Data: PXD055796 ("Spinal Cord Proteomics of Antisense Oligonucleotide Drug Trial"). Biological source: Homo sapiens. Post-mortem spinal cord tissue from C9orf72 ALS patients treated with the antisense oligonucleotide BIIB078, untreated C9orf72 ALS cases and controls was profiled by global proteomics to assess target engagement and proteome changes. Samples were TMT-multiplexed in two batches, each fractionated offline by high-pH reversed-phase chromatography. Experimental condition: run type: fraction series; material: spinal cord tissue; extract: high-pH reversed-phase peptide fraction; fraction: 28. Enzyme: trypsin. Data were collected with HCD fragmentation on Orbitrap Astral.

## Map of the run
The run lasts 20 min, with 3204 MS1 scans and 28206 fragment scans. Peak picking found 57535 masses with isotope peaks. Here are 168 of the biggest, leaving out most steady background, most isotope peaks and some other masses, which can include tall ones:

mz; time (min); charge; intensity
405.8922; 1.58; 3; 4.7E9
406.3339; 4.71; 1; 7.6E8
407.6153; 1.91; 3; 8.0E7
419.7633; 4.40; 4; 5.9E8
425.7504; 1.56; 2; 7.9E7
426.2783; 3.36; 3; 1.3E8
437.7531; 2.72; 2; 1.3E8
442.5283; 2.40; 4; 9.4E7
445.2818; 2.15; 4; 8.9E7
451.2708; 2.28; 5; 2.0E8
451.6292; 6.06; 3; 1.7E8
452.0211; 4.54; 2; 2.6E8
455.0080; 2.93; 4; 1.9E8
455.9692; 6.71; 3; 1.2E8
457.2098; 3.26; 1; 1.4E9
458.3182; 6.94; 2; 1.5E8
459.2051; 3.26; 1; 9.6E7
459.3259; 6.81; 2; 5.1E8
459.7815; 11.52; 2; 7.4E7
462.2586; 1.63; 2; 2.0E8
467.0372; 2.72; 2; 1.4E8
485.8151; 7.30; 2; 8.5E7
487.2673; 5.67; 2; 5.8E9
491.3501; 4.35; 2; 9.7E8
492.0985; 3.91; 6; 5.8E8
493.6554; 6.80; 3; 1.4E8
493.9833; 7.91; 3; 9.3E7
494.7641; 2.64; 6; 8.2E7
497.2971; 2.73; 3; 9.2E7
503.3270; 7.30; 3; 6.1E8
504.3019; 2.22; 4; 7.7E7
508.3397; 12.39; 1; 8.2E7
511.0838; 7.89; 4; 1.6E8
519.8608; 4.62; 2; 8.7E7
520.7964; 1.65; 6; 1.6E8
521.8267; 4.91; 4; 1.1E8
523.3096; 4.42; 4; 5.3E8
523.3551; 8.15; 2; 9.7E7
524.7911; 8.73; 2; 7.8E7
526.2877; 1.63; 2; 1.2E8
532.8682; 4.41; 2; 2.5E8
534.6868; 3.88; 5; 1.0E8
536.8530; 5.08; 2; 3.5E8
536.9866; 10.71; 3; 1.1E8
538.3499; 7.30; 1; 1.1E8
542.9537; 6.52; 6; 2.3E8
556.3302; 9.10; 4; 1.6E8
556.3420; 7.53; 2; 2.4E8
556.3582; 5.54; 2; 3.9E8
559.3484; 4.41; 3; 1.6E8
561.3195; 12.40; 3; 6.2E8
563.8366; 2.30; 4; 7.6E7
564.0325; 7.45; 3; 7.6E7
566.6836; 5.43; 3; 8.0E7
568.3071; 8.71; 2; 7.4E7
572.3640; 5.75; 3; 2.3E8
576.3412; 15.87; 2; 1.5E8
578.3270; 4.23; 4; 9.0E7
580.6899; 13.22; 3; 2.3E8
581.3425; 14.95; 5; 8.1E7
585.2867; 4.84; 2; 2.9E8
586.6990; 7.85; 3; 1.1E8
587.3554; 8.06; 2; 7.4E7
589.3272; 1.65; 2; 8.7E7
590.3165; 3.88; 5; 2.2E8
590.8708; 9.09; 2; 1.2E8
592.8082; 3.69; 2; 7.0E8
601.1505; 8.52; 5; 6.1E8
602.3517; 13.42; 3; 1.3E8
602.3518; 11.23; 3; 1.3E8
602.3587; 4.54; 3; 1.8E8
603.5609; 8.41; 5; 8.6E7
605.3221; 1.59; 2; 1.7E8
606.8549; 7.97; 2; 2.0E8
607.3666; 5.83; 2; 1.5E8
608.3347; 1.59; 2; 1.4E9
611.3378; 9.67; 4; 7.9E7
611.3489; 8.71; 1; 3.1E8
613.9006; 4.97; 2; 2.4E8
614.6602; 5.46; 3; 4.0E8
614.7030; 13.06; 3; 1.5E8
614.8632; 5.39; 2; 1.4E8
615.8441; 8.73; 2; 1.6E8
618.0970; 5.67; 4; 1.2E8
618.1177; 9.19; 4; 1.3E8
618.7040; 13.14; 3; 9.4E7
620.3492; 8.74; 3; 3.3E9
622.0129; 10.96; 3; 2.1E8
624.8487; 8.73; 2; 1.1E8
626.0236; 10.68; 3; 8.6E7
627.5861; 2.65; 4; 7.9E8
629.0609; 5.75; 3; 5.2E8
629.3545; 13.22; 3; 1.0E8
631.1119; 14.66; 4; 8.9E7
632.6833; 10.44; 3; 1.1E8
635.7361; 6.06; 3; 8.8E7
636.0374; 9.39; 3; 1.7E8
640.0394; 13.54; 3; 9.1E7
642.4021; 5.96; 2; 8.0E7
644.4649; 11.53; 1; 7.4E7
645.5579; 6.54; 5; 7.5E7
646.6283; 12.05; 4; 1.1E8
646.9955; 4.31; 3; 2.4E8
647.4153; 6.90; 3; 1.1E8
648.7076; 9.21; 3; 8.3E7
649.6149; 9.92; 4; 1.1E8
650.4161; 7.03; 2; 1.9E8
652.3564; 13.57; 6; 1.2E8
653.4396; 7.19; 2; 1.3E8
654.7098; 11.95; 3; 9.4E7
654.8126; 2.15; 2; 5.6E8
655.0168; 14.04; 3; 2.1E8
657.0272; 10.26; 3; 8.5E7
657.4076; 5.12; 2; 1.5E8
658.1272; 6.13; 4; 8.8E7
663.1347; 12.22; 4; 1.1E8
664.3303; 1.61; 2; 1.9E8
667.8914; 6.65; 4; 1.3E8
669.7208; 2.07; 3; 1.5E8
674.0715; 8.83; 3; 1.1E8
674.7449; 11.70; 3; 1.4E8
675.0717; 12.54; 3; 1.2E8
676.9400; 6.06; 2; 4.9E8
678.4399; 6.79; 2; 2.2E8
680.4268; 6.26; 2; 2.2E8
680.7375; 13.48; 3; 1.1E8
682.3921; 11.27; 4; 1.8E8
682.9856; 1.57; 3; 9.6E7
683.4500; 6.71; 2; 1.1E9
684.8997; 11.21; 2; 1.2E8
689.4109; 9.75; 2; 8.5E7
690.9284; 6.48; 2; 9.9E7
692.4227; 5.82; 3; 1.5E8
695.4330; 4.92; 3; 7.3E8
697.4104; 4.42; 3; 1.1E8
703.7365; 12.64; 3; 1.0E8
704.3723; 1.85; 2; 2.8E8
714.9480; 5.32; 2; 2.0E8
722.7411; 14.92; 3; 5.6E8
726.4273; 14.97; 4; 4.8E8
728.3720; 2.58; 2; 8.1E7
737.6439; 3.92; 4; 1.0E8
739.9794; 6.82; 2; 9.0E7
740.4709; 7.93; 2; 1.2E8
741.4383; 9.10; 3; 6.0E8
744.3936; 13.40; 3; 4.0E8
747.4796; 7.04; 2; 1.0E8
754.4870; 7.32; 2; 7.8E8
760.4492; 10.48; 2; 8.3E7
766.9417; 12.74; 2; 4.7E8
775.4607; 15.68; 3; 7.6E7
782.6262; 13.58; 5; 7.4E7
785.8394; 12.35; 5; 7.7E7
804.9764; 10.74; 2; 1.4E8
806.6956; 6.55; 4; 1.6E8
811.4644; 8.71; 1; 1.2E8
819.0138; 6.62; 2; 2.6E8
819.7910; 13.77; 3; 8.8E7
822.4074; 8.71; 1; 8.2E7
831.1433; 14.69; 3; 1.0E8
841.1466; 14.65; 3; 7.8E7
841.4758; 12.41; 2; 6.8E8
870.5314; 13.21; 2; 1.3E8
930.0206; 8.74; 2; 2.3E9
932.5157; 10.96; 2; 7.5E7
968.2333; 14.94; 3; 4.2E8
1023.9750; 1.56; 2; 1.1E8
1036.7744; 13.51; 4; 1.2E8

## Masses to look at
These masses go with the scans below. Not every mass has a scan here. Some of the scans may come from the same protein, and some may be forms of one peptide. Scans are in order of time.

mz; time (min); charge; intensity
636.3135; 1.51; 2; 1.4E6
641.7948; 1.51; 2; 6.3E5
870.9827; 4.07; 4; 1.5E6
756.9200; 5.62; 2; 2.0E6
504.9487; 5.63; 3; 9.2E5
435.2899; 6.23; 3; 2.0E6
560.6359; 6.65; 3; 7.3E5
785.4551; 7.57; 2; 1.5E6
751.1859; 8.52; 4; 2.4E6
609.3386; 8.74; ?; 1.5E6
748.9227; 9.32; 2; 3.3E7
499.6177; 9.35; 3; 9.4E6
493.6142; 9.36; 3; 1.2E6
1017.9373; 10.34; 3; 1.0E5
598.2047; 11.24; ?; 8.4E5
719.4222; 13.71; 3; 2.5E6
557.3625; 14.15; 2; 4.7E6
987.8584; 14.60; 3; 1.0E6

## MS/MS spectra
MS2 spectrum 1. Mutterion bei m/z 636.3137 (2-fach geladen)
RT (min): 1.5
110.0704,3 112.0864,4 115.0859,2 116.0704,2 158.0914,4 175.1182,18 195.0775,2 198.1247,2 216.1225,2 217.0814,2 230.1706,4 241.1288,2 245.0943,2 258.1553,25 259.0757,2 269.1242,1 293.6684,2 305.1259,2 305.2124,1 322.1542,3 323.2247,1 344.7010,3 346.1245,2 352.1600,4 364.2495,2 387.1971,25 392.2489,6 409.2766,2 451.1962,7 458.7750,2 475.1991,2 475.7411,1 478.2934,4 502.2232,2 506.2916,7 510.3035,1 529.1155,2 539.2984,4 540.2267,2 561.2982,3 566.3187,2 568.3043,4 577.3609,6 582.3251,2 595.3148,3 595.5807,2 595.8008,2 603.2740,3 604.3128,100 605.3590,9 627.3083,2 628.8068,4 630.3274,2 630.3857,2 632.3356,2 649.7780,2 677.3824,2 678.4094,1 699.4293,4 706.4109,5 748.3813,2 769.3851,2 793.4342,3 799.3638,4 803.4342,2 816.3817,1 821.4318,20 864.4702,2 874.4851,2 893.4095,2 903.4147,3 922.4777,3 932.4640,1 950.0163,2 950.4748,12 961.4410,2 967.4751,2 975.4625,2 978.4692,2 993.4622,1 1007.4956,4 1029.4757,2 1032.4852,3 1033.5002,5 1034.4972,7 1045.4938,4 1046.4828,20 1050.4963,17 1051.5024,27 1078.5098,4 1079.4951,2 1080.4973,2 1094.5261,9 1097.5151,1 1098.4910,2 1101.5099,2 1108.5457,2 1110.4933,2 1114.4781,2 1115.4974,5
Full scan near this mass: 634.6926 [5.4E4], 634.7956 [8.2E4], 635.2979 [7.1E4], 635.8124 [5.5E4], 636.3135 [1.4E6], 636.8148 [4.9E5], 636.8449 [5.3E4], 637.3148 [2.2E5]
Candidates, best first:
  (+304.21)-SNVTDEM(+15.99)R (confident)
Ion assignments: imm. R-NH3 112.0864 | y1-NH3 158.0914 | y1 175.1182 | y2-CH4SO 258.1553 | y2-NH3 305.1259 | intact tag 305.2124 | y2 322.1542 | int. TDE 346.1245 | a1 364.2495 | y3-CH4SO 387.1971 | b1 392.2489 | y3 451.1962 | a2 478.2934 | y4-CH4SO 502.2232 | b2 506.2916 | a3 577.3609 | y5-CH4SO 603.2740 | precursor-CH4SO++ 604.3128 | b3 605.3590 | precursor-H2O++ 627.3083 | a4 678.4094 | b4 706.4109 | a5 793.4342 | b5-H2O 803.4342 | y7-CH4SO 816.3817 | b5 821.4318 | a6 922.4777 | b6-H2O 932.4640 | b6 950.4748 | b7-H2O 1079.4951 | b7-NH3 1080.4973 | b7 1097.5151

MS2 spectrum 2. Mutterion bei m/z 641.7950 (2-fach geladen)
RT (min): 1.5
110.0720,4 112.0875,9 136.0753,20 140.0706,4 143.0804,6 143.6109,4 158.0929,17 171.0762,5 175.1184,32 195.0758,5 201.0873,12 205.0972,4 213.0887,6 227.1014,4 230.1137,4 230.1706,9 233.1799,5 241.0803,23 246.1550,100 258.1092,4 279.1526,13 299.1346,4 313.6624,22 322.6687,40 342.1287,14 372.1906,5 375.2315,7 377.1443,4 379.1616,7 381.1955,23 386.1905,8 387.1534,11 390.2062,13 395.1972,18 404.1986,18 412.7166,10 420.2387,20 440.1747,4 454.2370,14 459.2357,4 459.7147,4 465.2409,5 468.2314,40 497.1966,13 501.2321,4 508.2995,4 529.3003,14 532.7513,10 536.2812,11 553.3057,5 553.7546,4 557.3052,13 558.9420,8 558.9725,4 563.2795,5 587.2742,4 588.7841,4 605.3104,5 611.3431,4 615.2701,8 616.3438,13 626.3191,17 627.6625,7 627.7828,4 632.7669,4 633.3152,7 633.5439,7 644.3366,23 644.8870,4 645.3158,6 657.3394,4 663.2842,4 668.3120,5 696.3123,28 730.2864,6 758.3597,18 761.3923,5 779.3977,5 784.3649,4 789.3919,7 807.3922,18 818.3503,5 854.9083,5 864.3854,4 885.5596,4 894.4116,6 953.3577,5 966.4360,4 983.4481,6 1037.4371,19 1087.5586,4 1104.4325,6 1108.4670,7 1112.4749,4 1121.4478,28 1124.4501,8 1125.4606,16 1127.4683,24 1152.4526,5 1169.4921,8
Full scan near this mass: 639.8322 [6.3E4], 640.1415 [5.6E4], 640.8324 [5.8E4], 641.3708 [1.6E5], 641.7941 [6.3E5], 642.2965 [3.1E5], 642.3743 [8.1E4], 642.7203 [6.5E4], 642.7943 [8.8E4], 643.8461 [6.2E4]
Candidates, best first:
  (+304.21)-C(+57.02)AC(+57.02)PEDAR (probable)
Ion assignments: imm. R-NH3 112.0875 | y1-NH3 158.0929 | y1 175.1184 | y2 246.1550 | int. PED 342.1287 | b1 465.2409 | b2 536.2812 | y5 587.2742 | a3 668.3120 | b3 696.3123 | y6-NH3 730.2864 | y7 818.3503 | b6 1037.4371 | b7 1108.4670

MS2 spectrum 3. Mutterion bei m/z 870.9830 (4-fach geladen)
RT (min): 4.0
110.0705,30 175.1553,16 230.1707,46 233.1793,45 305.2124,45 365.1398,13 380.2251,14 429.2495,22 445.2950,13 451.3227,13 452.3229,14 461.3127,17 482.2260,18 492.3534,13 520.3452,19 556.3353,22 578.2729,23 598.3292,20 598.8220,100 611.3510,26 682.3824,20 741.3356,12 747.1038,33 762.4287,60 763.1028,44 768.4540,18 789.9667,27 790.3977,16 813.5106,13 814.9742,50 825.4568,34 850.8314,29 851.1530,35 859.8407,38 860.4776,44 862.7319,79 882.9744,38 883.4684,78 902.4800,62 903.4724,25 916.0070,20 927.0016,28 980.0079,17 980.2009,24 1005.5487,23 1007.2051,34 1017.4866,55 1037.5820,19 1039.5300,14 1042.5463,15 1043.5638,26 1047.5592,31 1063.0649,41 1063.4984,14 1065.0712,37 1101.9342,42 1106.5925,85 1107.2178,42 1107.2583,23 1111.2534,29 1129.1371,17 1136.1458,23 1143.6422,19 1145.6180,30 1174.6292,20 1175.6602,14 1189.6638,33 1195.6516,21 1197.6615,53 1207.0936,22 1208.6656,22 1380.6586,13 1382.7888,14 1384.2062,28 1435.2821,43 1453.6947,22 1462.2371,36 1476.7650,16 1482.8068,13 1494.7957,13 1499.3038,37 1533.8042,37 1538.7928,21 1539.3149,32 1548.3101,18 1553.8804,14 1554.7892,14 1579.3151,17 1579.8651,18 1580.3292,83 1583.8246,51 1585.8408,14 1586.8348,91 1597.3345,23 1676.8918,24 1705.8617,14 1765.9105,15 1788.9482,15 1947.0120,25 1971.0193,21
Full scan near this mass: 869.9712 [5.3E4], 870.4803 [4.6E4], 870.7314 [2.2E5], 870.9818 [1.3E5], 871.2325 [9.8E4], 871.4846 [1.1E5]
Candidates, best first:
  (+304.21)-RPMGQMK(+304.21)PDDSK(+304.21)PPVYGAC(+57.02)K(+304.21) isolated at M+2 (probable)
Ion assignments: y1 451.3227 | b1 461.3127 | y8++ 598.3292 | y2 611.3510 | y3 682.3824 | b9++ 825.4568 | b10++ 882.9744 | b10++ isotope 883.4684 | y5 902.4800 | b6 1005.5487 | y8 1195.6516

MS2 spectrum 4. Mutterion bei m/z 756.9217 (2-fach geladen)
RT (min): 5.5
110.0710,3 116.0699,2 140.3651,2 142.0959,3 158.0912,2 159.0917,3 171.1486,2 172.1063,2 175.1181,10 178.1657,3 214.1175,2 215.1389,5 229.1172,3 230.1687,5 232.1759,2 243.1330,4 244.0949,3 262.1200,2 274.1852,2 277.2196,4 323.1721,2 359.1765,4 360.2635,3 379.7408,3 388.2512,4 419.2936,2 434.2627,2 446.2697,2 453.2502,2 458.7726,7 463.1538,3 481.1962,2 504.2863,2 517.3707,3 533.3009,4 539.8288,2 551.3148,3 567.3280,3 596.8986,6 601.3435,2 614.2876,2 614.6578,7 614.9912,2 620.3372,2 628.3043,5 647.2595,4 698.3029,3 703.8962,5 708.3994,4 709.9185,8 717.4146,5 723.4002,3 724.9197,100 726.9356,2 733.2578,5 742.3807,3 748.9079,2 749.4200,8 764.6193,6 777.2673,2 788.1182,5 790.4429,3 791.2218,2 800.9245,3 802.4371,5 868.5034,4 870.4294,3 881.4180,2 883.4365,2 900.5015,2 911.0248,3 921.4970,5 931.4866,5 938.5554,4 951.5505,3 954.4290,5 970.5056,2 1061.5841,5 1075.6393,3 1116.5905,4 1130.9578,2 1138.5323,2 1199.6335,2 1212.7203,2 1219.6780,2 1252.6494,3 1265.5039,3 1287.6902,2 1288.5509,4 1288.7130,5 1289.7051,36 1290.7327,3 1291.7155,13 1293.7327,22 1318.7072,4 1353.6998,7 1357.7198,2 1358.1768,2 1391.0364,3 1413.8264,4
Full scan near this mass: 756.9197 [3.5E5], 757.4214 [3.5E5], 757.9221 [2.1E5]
Candidates, best first:
  (+304.21)-M(+15.99)VTAVASALSSR (probable)
Ion assignments: y1-NH3 158.0912 | y1 175.1181 | y5 533.3009 | b2 551.3148 | y6 620.3372 | b4 723.4002 | precursor-CH4SO++ 724.9197 | y8 790.4429 | y11 1061.5841

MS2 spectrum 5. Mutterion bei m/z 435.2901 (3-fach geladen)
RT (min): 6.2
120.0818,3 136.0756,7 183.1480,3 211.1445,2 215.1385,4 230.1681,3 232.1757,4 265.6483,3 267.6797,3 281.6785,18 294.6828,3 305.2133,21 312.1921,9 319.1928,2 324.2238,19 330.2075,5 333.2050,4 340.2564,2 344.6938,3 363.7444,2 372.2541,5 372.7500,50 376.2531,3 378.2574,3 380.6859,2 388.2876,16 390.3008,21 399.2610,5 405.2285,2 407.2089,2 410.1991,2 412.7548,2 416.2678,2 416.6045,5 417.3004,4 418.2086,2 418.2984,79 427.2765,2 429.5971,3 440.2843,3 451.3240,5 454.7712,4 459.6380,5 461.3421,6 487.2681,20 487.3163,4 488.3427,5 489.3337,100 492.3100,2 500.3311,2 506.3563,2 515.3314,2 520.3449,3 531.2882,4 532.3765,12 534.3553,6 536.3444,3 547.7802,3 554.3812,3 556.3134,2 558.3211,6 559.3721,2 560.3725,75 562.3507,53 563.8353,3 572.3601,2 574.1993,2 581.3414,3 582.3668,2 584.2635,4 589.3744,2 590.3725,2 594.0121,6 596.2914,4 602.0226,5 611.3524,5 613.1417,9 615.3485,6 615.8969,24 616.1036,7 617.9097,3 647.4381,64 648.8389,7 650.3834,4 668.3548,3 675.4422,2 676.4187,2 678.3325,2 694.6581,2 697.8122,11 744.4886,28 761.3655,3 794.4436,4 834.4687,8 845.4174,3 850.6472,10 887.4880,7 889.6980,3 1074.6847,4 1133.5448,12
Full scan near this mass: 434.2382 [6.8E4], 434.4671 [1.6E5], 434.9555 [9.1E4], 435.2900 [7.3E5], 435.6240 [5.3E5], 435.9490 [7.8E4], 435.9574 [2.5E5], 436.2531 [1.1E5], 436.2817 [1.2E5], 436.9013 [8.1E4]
Candidates, best first:
  (+304.21)-AAIPVPK(+304.21) (possible)
Ion assignments: intact tag 305.2133 | y3++ 324.2238 | y4++ 372.7500 | b1 376.2531 | y1 451.3240 | a3 532.3765 | b3 560.3725 | y3 647.4381 | y4 744.4886

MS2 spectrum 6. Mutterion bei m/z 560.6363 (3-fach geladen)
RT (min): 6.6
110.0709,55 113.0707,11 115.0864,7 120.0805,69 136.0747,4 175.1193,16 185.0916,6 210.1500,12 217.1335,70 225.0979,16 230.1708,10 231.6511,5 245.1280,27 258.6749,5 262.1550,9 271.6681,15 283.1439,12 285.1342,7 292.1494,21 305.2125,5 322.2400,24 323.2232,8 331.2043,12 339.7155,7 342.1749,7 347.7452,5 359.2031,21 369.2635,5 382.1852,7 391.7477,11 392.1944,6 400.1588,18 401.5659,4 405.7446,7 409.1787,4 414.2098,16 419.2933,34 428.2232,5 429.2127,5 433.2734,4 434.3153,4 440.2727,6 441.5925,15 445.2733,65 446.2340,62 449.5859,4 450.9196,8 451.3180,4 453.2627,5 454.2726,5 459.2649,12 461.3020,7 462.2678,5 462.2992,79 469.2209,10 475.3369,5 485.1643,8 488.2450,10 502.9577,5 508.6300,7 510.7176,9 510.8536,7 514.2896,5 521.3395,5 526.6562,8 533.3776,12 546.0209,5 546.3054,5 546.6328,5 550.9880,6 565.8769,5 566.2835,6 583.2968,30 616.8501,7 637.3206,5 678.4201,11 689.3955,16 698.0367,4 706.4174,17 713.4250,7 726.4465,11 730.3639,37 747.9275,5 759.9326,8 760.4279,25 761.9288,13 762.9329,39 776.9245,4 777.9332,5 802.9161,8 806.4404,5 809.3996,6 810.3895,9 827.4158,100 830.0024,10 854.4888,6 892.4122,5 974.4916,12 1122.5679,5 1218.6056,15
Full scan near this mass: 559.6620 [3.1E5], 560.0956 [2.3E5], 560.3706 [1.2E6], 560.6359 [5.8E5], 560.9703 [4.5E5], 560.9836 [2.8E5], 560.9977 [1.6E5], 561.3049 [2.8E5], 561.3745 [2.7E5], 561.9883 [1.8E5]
Candidates, best first:
  (+304.21)-R(+0.98)PFFPFHSPSR (probable)
Ion assignments: imm. H 110.0709 | imm. F 120.0805 | y1 175.1193 | int. SP 185.0916 | int. HS 225.0979 | b1++ 231.6511 | y2-NH3 245.1280 | y2 262.1550 | b2-NH3++ 271.6681 | y5-H2O++ 283.1439 | int. FH 285.1342 | y5++ 292.1494 | intact tag 305.2125 | y3-NH3 342.1749 | y3 359.2031 | int. PFH 382.1852 | int. PFF 392.1944 | y7++ 414.2098 | y4-H2O 428.2232 | y4-NH3 429.2127 | y4 446.2340 | b1 462.2992 | int. PFHS 469.2209 | y5 583.2968 | a3 678.4201 | b3-NH3 689.3955 | b3 706.4174 | y6 730.3639 | y7-H2O 809.3996 | y7-NH3 810.3895 | y7 827.4158 | y8 974.4916 | y10 1218.6056

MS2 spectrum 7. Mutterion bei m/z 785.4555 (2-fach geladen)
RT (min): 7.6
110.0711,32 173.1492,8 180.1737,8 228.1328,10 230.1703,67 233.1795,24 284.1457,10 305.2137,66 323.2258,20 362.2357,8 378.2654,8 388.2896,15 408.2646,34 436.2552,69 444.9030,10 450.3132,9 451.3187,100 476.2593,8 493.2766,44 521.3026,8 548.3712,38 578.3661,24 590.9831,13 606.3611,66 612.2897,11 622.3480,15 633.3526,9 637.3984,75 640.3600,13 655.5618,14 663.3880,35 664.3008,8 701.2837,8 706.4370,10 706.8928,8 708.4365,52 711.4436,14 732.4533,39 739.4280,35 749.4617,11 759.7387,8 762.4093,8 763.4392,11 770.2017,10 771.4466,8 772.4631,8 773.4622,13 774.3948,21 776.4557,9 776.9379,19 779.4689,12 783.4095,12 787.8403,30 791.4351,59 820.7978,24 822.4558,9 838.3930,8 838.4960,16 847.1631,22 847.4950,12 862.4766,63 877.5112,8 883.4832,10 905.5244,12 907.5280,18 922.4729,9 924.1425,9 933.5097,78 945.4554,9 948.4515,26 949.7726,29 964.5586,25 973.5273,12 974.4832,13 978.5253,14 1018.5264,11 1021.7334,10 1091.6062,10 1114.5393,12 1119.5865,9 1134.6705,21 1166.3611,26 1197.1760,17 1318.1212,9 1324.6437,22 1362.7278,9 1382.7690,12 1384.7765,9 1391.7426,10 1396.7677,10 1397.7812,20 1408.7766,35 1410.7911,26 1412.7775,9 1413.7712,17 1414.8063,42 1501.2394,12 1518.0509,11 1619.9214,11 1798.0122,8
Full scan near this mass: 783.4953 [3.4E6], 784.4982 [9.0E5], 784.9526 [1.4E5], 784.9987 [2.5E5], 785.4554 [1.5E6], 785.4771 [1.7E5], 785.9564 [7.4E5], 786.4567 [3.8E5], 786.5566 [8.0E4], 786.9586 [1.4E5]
Candidates, best first:
  (+304.21)-MGLGQAAWK(+304.21) (confident)
Ion assignments: int. GLG 228.1328 | intact tag 305.2137 | a1 408.2646 | b1 436.2552 | y1 451.3187 | b2 493.2766 | a3 578.3661 | b3 606.3611 | y2 637.3984 | b4 663.3880 | y3 708.4365 | a5 763.4392 | precursor-H2O++ 776.4557 | precursor-NH3++ 776.9379 | y4 779.4689 | b5 791.4351 | b6 862.4766 | a7 905.5244 | y5 907.5280 | b7 933.5097 | y6 964.5586 | b8 1119.5865 | y8 1134.6705

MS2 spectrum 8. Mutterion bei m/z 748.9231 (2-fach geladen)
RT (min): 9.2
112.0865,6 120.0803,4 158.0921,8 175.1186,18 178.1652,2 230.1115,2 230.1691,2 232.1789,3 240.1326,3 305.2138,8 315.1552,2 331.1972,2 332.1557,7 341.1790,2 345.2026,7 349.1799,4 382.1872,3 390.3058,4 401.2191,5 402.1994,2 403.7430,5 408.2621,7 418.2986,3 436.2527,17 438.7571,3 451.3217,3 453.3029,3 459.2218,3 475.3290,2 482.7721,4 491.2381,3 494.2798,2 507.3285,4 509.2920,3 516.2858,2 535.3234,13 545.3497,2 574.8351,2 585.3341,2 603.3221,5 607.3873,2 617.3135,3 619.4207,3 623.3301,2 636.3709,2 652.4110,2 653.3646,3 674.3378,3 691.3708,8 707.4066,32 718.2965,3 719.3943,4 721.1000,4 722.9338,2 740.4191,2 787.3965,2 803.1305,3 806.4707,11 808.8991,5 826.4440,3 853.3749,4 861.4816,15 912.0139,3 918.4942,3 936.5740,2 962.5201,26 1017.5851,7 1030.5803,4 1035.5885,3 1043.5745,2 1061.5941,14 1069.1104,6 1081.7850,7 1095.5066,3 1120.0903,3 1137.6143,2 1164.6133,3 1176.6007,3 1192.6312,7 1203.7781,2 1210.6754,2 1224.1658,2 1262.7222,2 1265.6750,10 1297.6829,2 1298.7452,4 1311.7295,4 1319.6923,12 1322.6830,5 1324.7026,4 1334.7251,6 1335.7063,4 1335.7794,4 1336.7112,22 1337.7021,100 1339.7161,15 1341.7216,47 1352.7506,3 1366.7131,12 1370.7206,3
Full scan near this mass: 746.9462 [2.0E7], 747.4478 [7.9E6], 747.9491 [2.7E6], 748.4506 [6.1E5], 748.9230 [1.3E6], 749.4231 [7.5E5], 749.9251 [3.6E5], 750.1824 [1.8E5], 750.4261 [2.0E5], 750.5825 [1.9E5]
Compared with scan 4, the neutral mass is about 16.00 Da lighter. Recurring here: scan 4's y1 and y11. Shifted by that mass: scan 4's b2 to 535.3234, b4 to 707.4066.
Candidates, best first:
  (+304.21)-MVTAVASALSSR (confident)
Ion assignments: imm. R-NH3 112.0865 | y1-NH3 158.0921 | y1 175.1186 | int. ASA 230.1115 | intact tag 305.2138 | y3-NH3 332.1557 | y3 349.1799 | a1 408.2621 | b1 436.2527 | a2 507.3285 | y5-NH3 516.2858 | b2 535.3234 | b3 636.3709 | y7-NH3 674.3378 | y7 691.3708 | b4 707.4066 | precursor-NH3++ 740.4191 | b5 806.4707 | y9 861.4816 | y10 962.5201 | b8-H2O 1017.5851 | b8 1035.5885 | y11-H2O 1043.5745 | y11 1061.5941

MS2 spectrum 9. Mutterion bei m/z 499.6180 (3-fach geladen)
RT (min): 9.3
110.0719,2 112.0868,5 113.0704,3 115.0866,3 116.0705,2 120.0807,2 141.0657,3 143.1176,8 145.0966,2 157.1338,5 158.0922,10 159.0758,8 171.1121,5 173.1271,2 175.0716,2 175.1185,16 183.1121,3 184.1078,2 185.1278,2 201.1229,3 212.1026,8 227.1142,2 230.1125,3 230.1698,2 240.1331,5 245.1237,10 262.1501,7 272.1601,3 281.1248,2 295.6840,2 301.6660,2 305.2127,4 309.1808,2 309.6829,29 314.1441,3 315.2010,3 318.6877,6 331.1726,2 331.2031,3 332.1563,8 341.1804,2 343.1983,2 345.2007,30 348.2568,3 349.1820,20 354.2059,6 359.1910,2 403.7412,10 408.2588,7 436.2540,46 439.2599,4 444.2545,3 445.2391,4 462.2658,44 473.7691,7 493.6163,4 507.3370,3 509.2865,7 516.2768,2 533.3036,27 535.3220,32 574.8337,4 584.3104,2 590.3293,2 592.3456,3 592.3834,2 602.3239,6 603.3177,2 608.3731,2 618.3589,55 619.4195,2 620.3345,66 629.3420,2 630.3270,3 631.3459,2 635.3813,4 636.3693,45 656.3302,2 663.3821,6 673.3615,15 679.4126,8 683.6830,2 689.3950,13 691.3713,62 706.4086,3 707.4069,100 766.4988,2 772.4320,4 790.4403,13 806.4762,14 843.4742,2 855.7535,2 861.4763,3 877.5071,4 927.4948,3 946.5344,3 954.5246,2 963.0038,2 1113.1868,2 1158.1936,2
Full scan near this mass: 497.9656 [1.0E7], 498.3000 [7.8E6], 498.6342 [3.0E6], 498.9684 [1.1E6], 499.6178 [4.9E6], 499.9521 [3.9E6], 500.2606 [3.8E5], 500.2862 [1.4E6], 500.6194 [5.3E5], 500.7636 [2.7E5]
Same neutral mass as scan 8, at another charge and at about the same time. Recurring here: scan 8's b2, b3, b4, b5, y1, y3, y7 and y9.
Candidates, best first:
  (+304.21)-MVTAVASALSSR (confident)
Ion assignments: imm. R-NH3 112.0868 | int. AS-H2O 141.0657 | int. AV-CO 143.1176 | int. AL-CO 157.1338 | y1-NH3 158.0922 | int. AS 159.0758 | int. AV 171.1121 | int. VT-CO 173.1271 | int. SS 175.0716 | y1 175.1185 | int. VT-H2O 183.1121 | int. AL 185.1278 | int. VT 201.1229 | int. ASA-H2O 212.1026 | int. ASA 230.1125 | y2-NH3 245.1237 | y2 262.1501 | int. VTA 272.1601 | y6-H2O++ 301.6660 | intact tag 305.2127 | y3-H2O 331.1726 | y3-NH3 332.1563 | int. TAVA 343.1983 | y3 349.1820 | int. SALS 359.1910 | a1 408.2588 | b1 436.2540 | y4-H2O 444.2545 | y4-NH3 445.2391 | y4 462.2658 | precursor-H2O+++ 493.6163 | y5-NH3 516.2768 | y5 533.3036 | b2 535.3220 | y6-H2O 602.3239 | a3 608.3731 | b3-H2O 618.3589 | y6 620.3345 | b3 636.3693 | y7-H2O 673.3615 | a4 679.4126 | b4-H2O 689.3950 | y7 691.3713 | b4 707.4069 | y8-H2O 772.4320 | y8 790.4403 | b5 806.4762 | y9-H2O 843.4742 | y9 861.4763 | b6 877.5071 | b7-H2O 946.5344

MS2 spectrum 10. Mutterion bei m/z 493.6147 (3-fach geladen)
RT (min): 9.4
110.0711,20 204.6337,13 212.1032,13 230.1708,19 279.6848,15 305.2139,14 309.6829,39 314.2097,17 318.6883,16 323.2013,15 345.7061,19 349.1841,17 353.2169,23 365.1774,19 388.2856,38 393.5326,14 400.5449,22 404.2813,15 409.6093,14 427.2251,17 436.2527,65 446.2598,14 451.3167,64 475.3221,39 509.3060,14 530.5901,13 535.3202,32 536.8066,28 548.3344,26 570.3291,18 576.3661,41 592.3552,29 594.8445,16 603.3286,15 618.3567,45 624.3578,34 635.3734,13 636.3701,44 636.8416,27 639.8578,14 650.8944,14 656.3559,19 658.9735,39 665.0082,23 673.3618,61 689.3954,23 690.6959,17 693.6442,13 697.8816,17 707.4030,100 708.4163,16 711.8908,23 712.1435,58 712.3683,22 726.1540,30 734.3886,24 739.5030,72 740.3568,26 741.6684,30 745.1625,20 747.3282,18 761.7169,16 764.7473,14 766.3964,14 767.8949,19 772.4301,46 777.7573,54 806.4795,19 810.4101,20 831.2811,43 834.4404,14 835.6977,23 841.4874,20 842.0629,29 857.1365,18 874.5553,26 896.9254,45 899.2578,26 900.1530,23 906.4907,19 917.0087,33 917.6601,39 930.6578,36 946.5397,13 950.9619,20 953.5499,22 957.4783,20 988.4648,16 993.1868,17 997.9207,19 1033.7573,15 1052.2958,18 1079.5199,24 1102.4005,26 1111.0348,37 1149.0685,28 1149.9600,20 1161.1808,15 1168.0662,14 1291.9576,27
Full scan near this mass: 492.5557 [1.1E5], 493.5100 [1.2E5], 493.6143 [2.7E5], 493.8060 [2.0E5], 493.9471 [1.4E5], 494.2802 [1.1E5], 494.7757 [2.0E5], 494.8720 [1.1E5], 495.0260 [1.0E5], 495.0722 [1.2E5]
Against scan 8, this peptide measures about 18.01 Da lighter. Shared peaks include that scan's b1, b2, b3, b4, b5 and y3. Moved by the same mass: that scan's y7 to 673.3618.
Candidates, best first:
  (+304.21)-MVTAVAS(-18.01)ALSSR (likely)
  (+304.21)-MVTAVASALS(-18.01)SR (unlikely)
The site of the modification is ambiguous.
Ion assignments (first sequence): intact tag 305.2139 | y3 349.1841 | b1 436.2527 | b2 535.3202 | b3-H2O 618.3567 | b3 636.3701 | y7 673.3618 | b4-H2O 689.3954 | b4 707.4030 | y8 772.4301 | b5 806.4795 | b7 946.5397

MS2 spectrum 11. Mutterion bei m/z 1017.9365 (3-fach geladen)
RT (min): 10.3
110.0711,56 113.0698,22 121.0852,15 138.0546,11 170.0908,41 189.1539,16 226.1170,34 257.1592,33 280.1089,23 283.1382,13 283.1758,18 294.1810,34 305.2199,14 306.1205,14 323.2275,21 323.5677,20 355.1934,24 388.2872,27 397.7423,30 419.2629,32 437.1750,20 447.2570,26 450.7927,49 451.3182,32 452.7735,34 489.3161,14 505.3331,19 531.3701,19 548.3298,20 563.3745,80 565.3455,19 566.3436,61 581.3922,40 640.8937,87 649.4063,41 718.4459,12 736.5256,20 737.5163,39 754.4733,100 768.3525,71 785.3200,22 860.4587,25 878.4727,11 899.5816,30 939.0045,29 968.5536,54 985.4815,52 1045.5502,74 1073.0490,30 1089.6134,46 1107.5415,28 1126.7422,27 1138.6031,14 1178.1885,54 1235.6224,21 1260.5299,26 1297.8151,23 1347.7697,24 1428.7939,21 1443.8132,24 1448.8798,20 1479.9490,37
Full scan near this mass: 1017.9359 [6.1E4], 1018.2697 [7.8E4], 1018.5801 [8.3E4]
Candidates, best first:
  (+304.21)-K(+304.21)YILGNPLTPGVTQGPQIDK(+304.21) (confident)
Ion assignments: int. QGP 283.1382 | int. TPGV 355.1934 | int. YILG 447.2570 | b2++ 450.7927 | y1 451.3182 | y5++ 452.7735 | y2-H2O 548.3298 | y2 566.3436 | b6-NH3++ 640.8937 | b6++ 649.4063 | b1 737.5163 | b8++ 754.4733 | y7 1089.6134 | b4 1126.7422 | b17-H2O++ 1178.1885 | b6 1297.8151 | y11 1443.8132

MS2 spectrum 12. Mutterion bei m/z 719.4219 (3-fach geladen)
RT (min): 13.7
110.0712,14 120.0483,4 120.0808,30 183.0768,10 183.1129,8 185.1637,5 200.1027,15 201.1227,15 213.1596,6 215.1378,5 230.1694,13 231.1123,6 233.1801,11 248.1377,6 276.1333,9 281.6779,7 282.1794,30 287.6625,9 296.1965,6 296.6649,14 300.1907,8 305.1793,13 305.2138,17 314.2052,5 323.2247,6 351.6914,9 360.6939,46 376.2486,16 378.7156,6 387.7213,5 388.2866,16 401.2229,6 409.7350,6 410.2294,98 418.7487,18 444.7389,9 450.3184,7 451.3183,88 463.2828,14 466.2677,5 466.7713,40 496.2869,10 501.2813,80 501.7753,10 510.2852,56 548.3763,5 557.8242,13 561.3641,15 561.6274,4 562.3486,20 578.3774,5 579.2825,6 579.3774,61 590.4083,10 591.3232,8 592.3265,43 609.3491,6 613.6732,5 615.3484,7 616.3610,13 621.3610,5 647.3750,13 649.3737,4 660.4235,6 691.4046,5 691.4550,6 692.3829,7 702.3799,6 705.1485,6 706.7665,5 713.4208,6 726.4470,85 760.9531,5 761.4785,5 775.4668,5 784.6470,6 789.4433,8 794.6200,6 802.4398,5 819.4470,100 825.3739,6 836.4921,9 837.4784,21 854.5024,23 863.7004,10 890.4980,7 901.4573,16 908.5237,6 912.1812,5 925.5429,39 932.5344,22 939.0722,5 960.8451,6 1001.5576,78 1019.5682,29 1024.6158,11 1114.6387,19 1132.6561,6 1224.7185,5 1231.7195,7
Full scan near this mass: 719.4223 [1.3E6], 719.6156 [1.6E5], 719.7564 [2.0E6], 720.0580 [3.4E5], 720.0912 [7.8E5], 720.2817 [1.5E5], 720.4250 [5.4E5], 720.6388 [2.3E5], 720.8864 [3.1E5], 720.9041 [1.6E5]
Candidates, best first:
  (+304.21)-ASEQVLSLVAQFQK(+304.21) (confident)
Ion assignments: imm. F 120.0808 | int. LS-H2O 183.1129 | int. VL-CO 185.1637 | int. AQ 200.1027 | int. LS 201.1227 | int. VL 213.1596 | int. QF-CO 248.1377 | int. QF 276.1333 | y2-NH3++ 281.6779 | int. VLS-H2O 282.1794 | int. LSL-H2O 296.1965 | int. VLS 300.1907 | intact tag 305.2138 | int. LSL 314.2052 | b1 376.2486 | y1 451.3183 | b2 463.2828 | y2-H2O 561.3641 | y2-NH3 562.3486 | y2 579.3774 | b3 592.3265 | b4-H2O 702.3799 | precursor-H2O+++ 713.4208 | y3 726.4470 | b5 819.4470 | y4-H2O 836.4921 | y4-NH3 837.4784 | y4 854.5024 | y5-NH3 908.5237 | y5 925.5429 | b6 932.5344 | b7-H2O 1001.5576 | b7 1019.5682 | y6 1024.6158 | b8-H2O 1114.6387 | b8 1132.6561 | y8 1224.7185 | b9 1231.7195

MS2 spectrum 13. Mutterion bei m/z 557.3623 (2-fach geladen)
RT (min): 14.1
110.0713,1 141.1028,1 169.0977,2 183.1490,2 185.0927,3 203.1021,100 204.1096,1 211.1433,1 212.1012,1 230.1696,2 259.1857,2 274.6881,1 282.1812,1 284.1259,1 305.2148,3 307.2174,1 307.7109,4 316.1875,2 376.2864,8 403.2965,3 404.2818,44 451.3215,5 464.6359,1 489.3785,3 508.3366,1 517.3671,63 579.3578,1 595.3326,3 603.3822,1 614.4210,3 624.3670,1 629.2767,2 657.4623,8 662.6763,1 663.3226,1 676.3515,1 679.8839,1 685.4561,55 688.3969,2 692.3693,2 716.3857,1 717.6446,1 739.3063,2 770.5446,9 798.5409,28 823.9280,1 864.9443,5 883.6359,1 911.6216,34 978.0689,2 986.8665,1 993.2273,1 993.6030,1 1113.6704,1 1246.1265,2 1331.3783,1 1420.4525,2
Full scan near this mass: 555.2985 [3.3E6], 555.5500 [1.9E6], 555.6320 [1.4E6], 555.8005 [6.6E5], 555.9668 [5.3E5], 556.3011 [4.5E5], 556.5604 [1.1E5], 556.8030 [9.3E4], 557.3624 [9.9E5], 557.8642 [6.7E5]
Candidates, best first:
  (+304.21)-VLPALLPS (confident)
Ion assignments: int. PA-CO 141.1028 | int. PA 169.0977 | int. LP-CO 183.1490 | y2-H2O 185.0927 | y2 203.1021 | int. LP 211.1433 | int. LPA 282.1812 | intact tag 305.2148 | y3 316.1875 | a1 376.2864 | b1 404.2818 | a2 489.3785 | b2 517.3671 | y6-H2O 579.3578 | b3 614.4210 | a4 657.4623 | b4 685.4561 | a5 770.5446 | b5 798.5409 | a6 883.6359 | b6 911.6216

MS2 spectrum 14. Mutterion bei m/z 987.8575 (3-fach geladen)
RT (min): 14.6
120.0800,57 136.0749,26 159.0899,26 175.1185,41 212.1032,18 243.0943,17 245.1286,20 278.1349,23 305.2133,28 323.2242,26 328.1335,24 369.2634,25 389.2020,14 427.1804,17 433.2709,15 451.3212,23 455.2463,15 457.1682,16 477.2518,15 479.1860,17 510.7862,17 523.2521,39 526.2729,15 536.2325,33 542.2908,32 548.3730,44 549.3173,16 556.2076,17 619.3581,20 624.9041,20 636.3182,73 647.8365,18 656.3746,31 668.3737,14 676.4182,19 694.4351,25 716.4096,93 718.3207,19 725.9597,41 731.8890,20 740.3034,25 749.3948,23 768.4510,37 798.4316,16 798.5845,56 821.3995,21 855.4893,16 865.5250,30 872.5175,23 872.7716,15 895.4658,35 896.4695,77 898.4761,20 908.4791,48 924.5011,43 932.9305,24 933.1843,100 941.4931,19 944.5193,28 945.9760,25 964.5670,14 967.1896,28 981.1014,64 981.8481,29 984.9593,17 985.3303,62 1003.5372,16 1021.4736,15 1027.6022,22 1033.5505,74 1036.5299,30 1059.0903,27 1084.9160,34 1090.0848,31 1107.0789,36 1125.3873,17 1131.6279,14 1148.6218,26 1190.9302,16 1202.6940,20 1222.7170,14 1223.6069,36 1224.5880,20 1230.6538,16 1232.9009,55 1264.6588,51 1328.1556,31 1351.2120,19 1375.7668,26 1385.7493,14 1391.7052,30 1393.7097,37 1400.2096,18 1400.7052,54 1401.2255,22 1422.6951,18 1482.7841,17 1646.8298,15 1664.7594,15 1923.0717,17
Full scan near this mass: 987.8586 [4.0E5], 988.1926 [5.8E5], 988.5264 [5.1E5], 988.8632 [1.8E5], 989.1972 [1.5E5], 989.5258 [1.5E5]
Candidates, best first:
  (+304.21)-ESDLFPTSTSLSPFYLRPPSFLR (probable)
Ion assignments: imm. F 120.0800 | imm. Y 136.0749 | y1 175.1185 | intact tag 305.2133 | int. STSL 389.2020 | y5 619.3581 | b3 636.3182 | y6 716.4096 | y12-NH3++ 731.8890 | b4 749.3948 | y7-NH3 855.4893 | y7 872.5175 | b5 896.4695 | precursor-H2O+++ 981.8481 | y18++ 1033.5505 | y19++ 1107.0789 | y9-NH3 1131.6279 | y22++ 1264.6588 | y11-NH3 1375.7668 | b11 1482.7841

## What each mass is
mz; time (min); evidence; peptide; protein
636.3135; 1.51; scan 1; (+304.21)-SNVTDEM(+15.99)R; ALDH1A1
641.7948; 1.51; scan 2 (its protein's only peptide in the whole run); (+304.21)-C(+57.02)AC(+57.02)PEDAR; FBXL8 (rests on one peptide)
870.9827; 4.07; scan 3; (+304.21)-RPMGQMK(+304.21)PDDSK(+304.21)PPVYGAC(+57.02)K(+304.21) isolated at M+2; FAH
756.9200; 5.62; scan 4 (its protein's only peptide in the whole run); (+304.21)-M(+15.99)VTAVASALSSR; HBG1 (or a close relative) (rests on one peptide)
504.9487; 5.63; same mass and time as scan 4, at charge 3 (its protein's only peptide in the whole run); (+304.21)-M(+15.99)VTAVASALSSR; HBG1 (or a close relative) (rests on one peptide)
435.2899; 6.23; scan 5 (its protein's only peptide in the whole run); (+304.21)-AAIPVPK(+304.21) (uncertain); GDF3, if the peptide is right (rests on one peptide)
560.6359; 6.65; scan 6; (+304.21)-R(+0.98)PFFPFHSPSR; CRYAB
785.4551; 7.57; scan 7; (+304.21)-MGLGQAAWK(+304.21); FAH
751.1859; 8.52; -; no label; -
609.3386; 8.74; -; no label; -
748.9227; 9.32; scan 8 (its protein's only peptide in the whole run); (+304.21)-MVTAVASALSSR; HBG1 (or a close relative) (rests on one peptide)
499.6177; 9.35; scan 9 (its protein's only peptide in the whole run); (+304.21)-MVTAVASALSSR; HBG1 (or a close relative) (rests on one peptide)
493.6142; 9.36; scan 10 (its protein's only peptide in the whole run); (+304.21)-MVTAVAS(-18.01)ALSSR (site uncertain); HBG1 (or a close relative) (rests on one peptide)
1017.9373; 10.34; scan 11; (+304.21)-K(+304.21)YILGNPLTPGVTQGPQIDK(+304.21); ALDH1A1
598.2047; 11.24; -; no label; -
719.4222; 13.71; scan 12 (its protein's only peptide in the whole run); (+304.21)-ASEQVLSLVAQFQK(+304.21); MLYCD (rests on one peptide)
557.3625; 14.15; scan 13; (+304.21)-VLPALLPS; FAH
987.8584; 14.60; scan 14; (+304.21)-ESDLFPTSTSLSPFYLRPPSFLR; CRYAB

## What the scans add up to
- Scans 1 and 11: 2 peptides of Aldehyde dehydrogenase 1A1 (ALDH1A1, P00352). These scans cover residues 329-348 and 388-395 of its 501 residues.
- Scans 3, 7 and 13: 3 peptides of Fumarylacetoacetase (FAH, P16930). These scans cover residues 71-79, 175-194 and 412-419 of its 419 residues.
- Scans 6 and 14: 2 peptides of Alpha-crystallin B chain (CRYAB, P02511). These scans cover residues 12-22 and 34-56 of its 175 residues.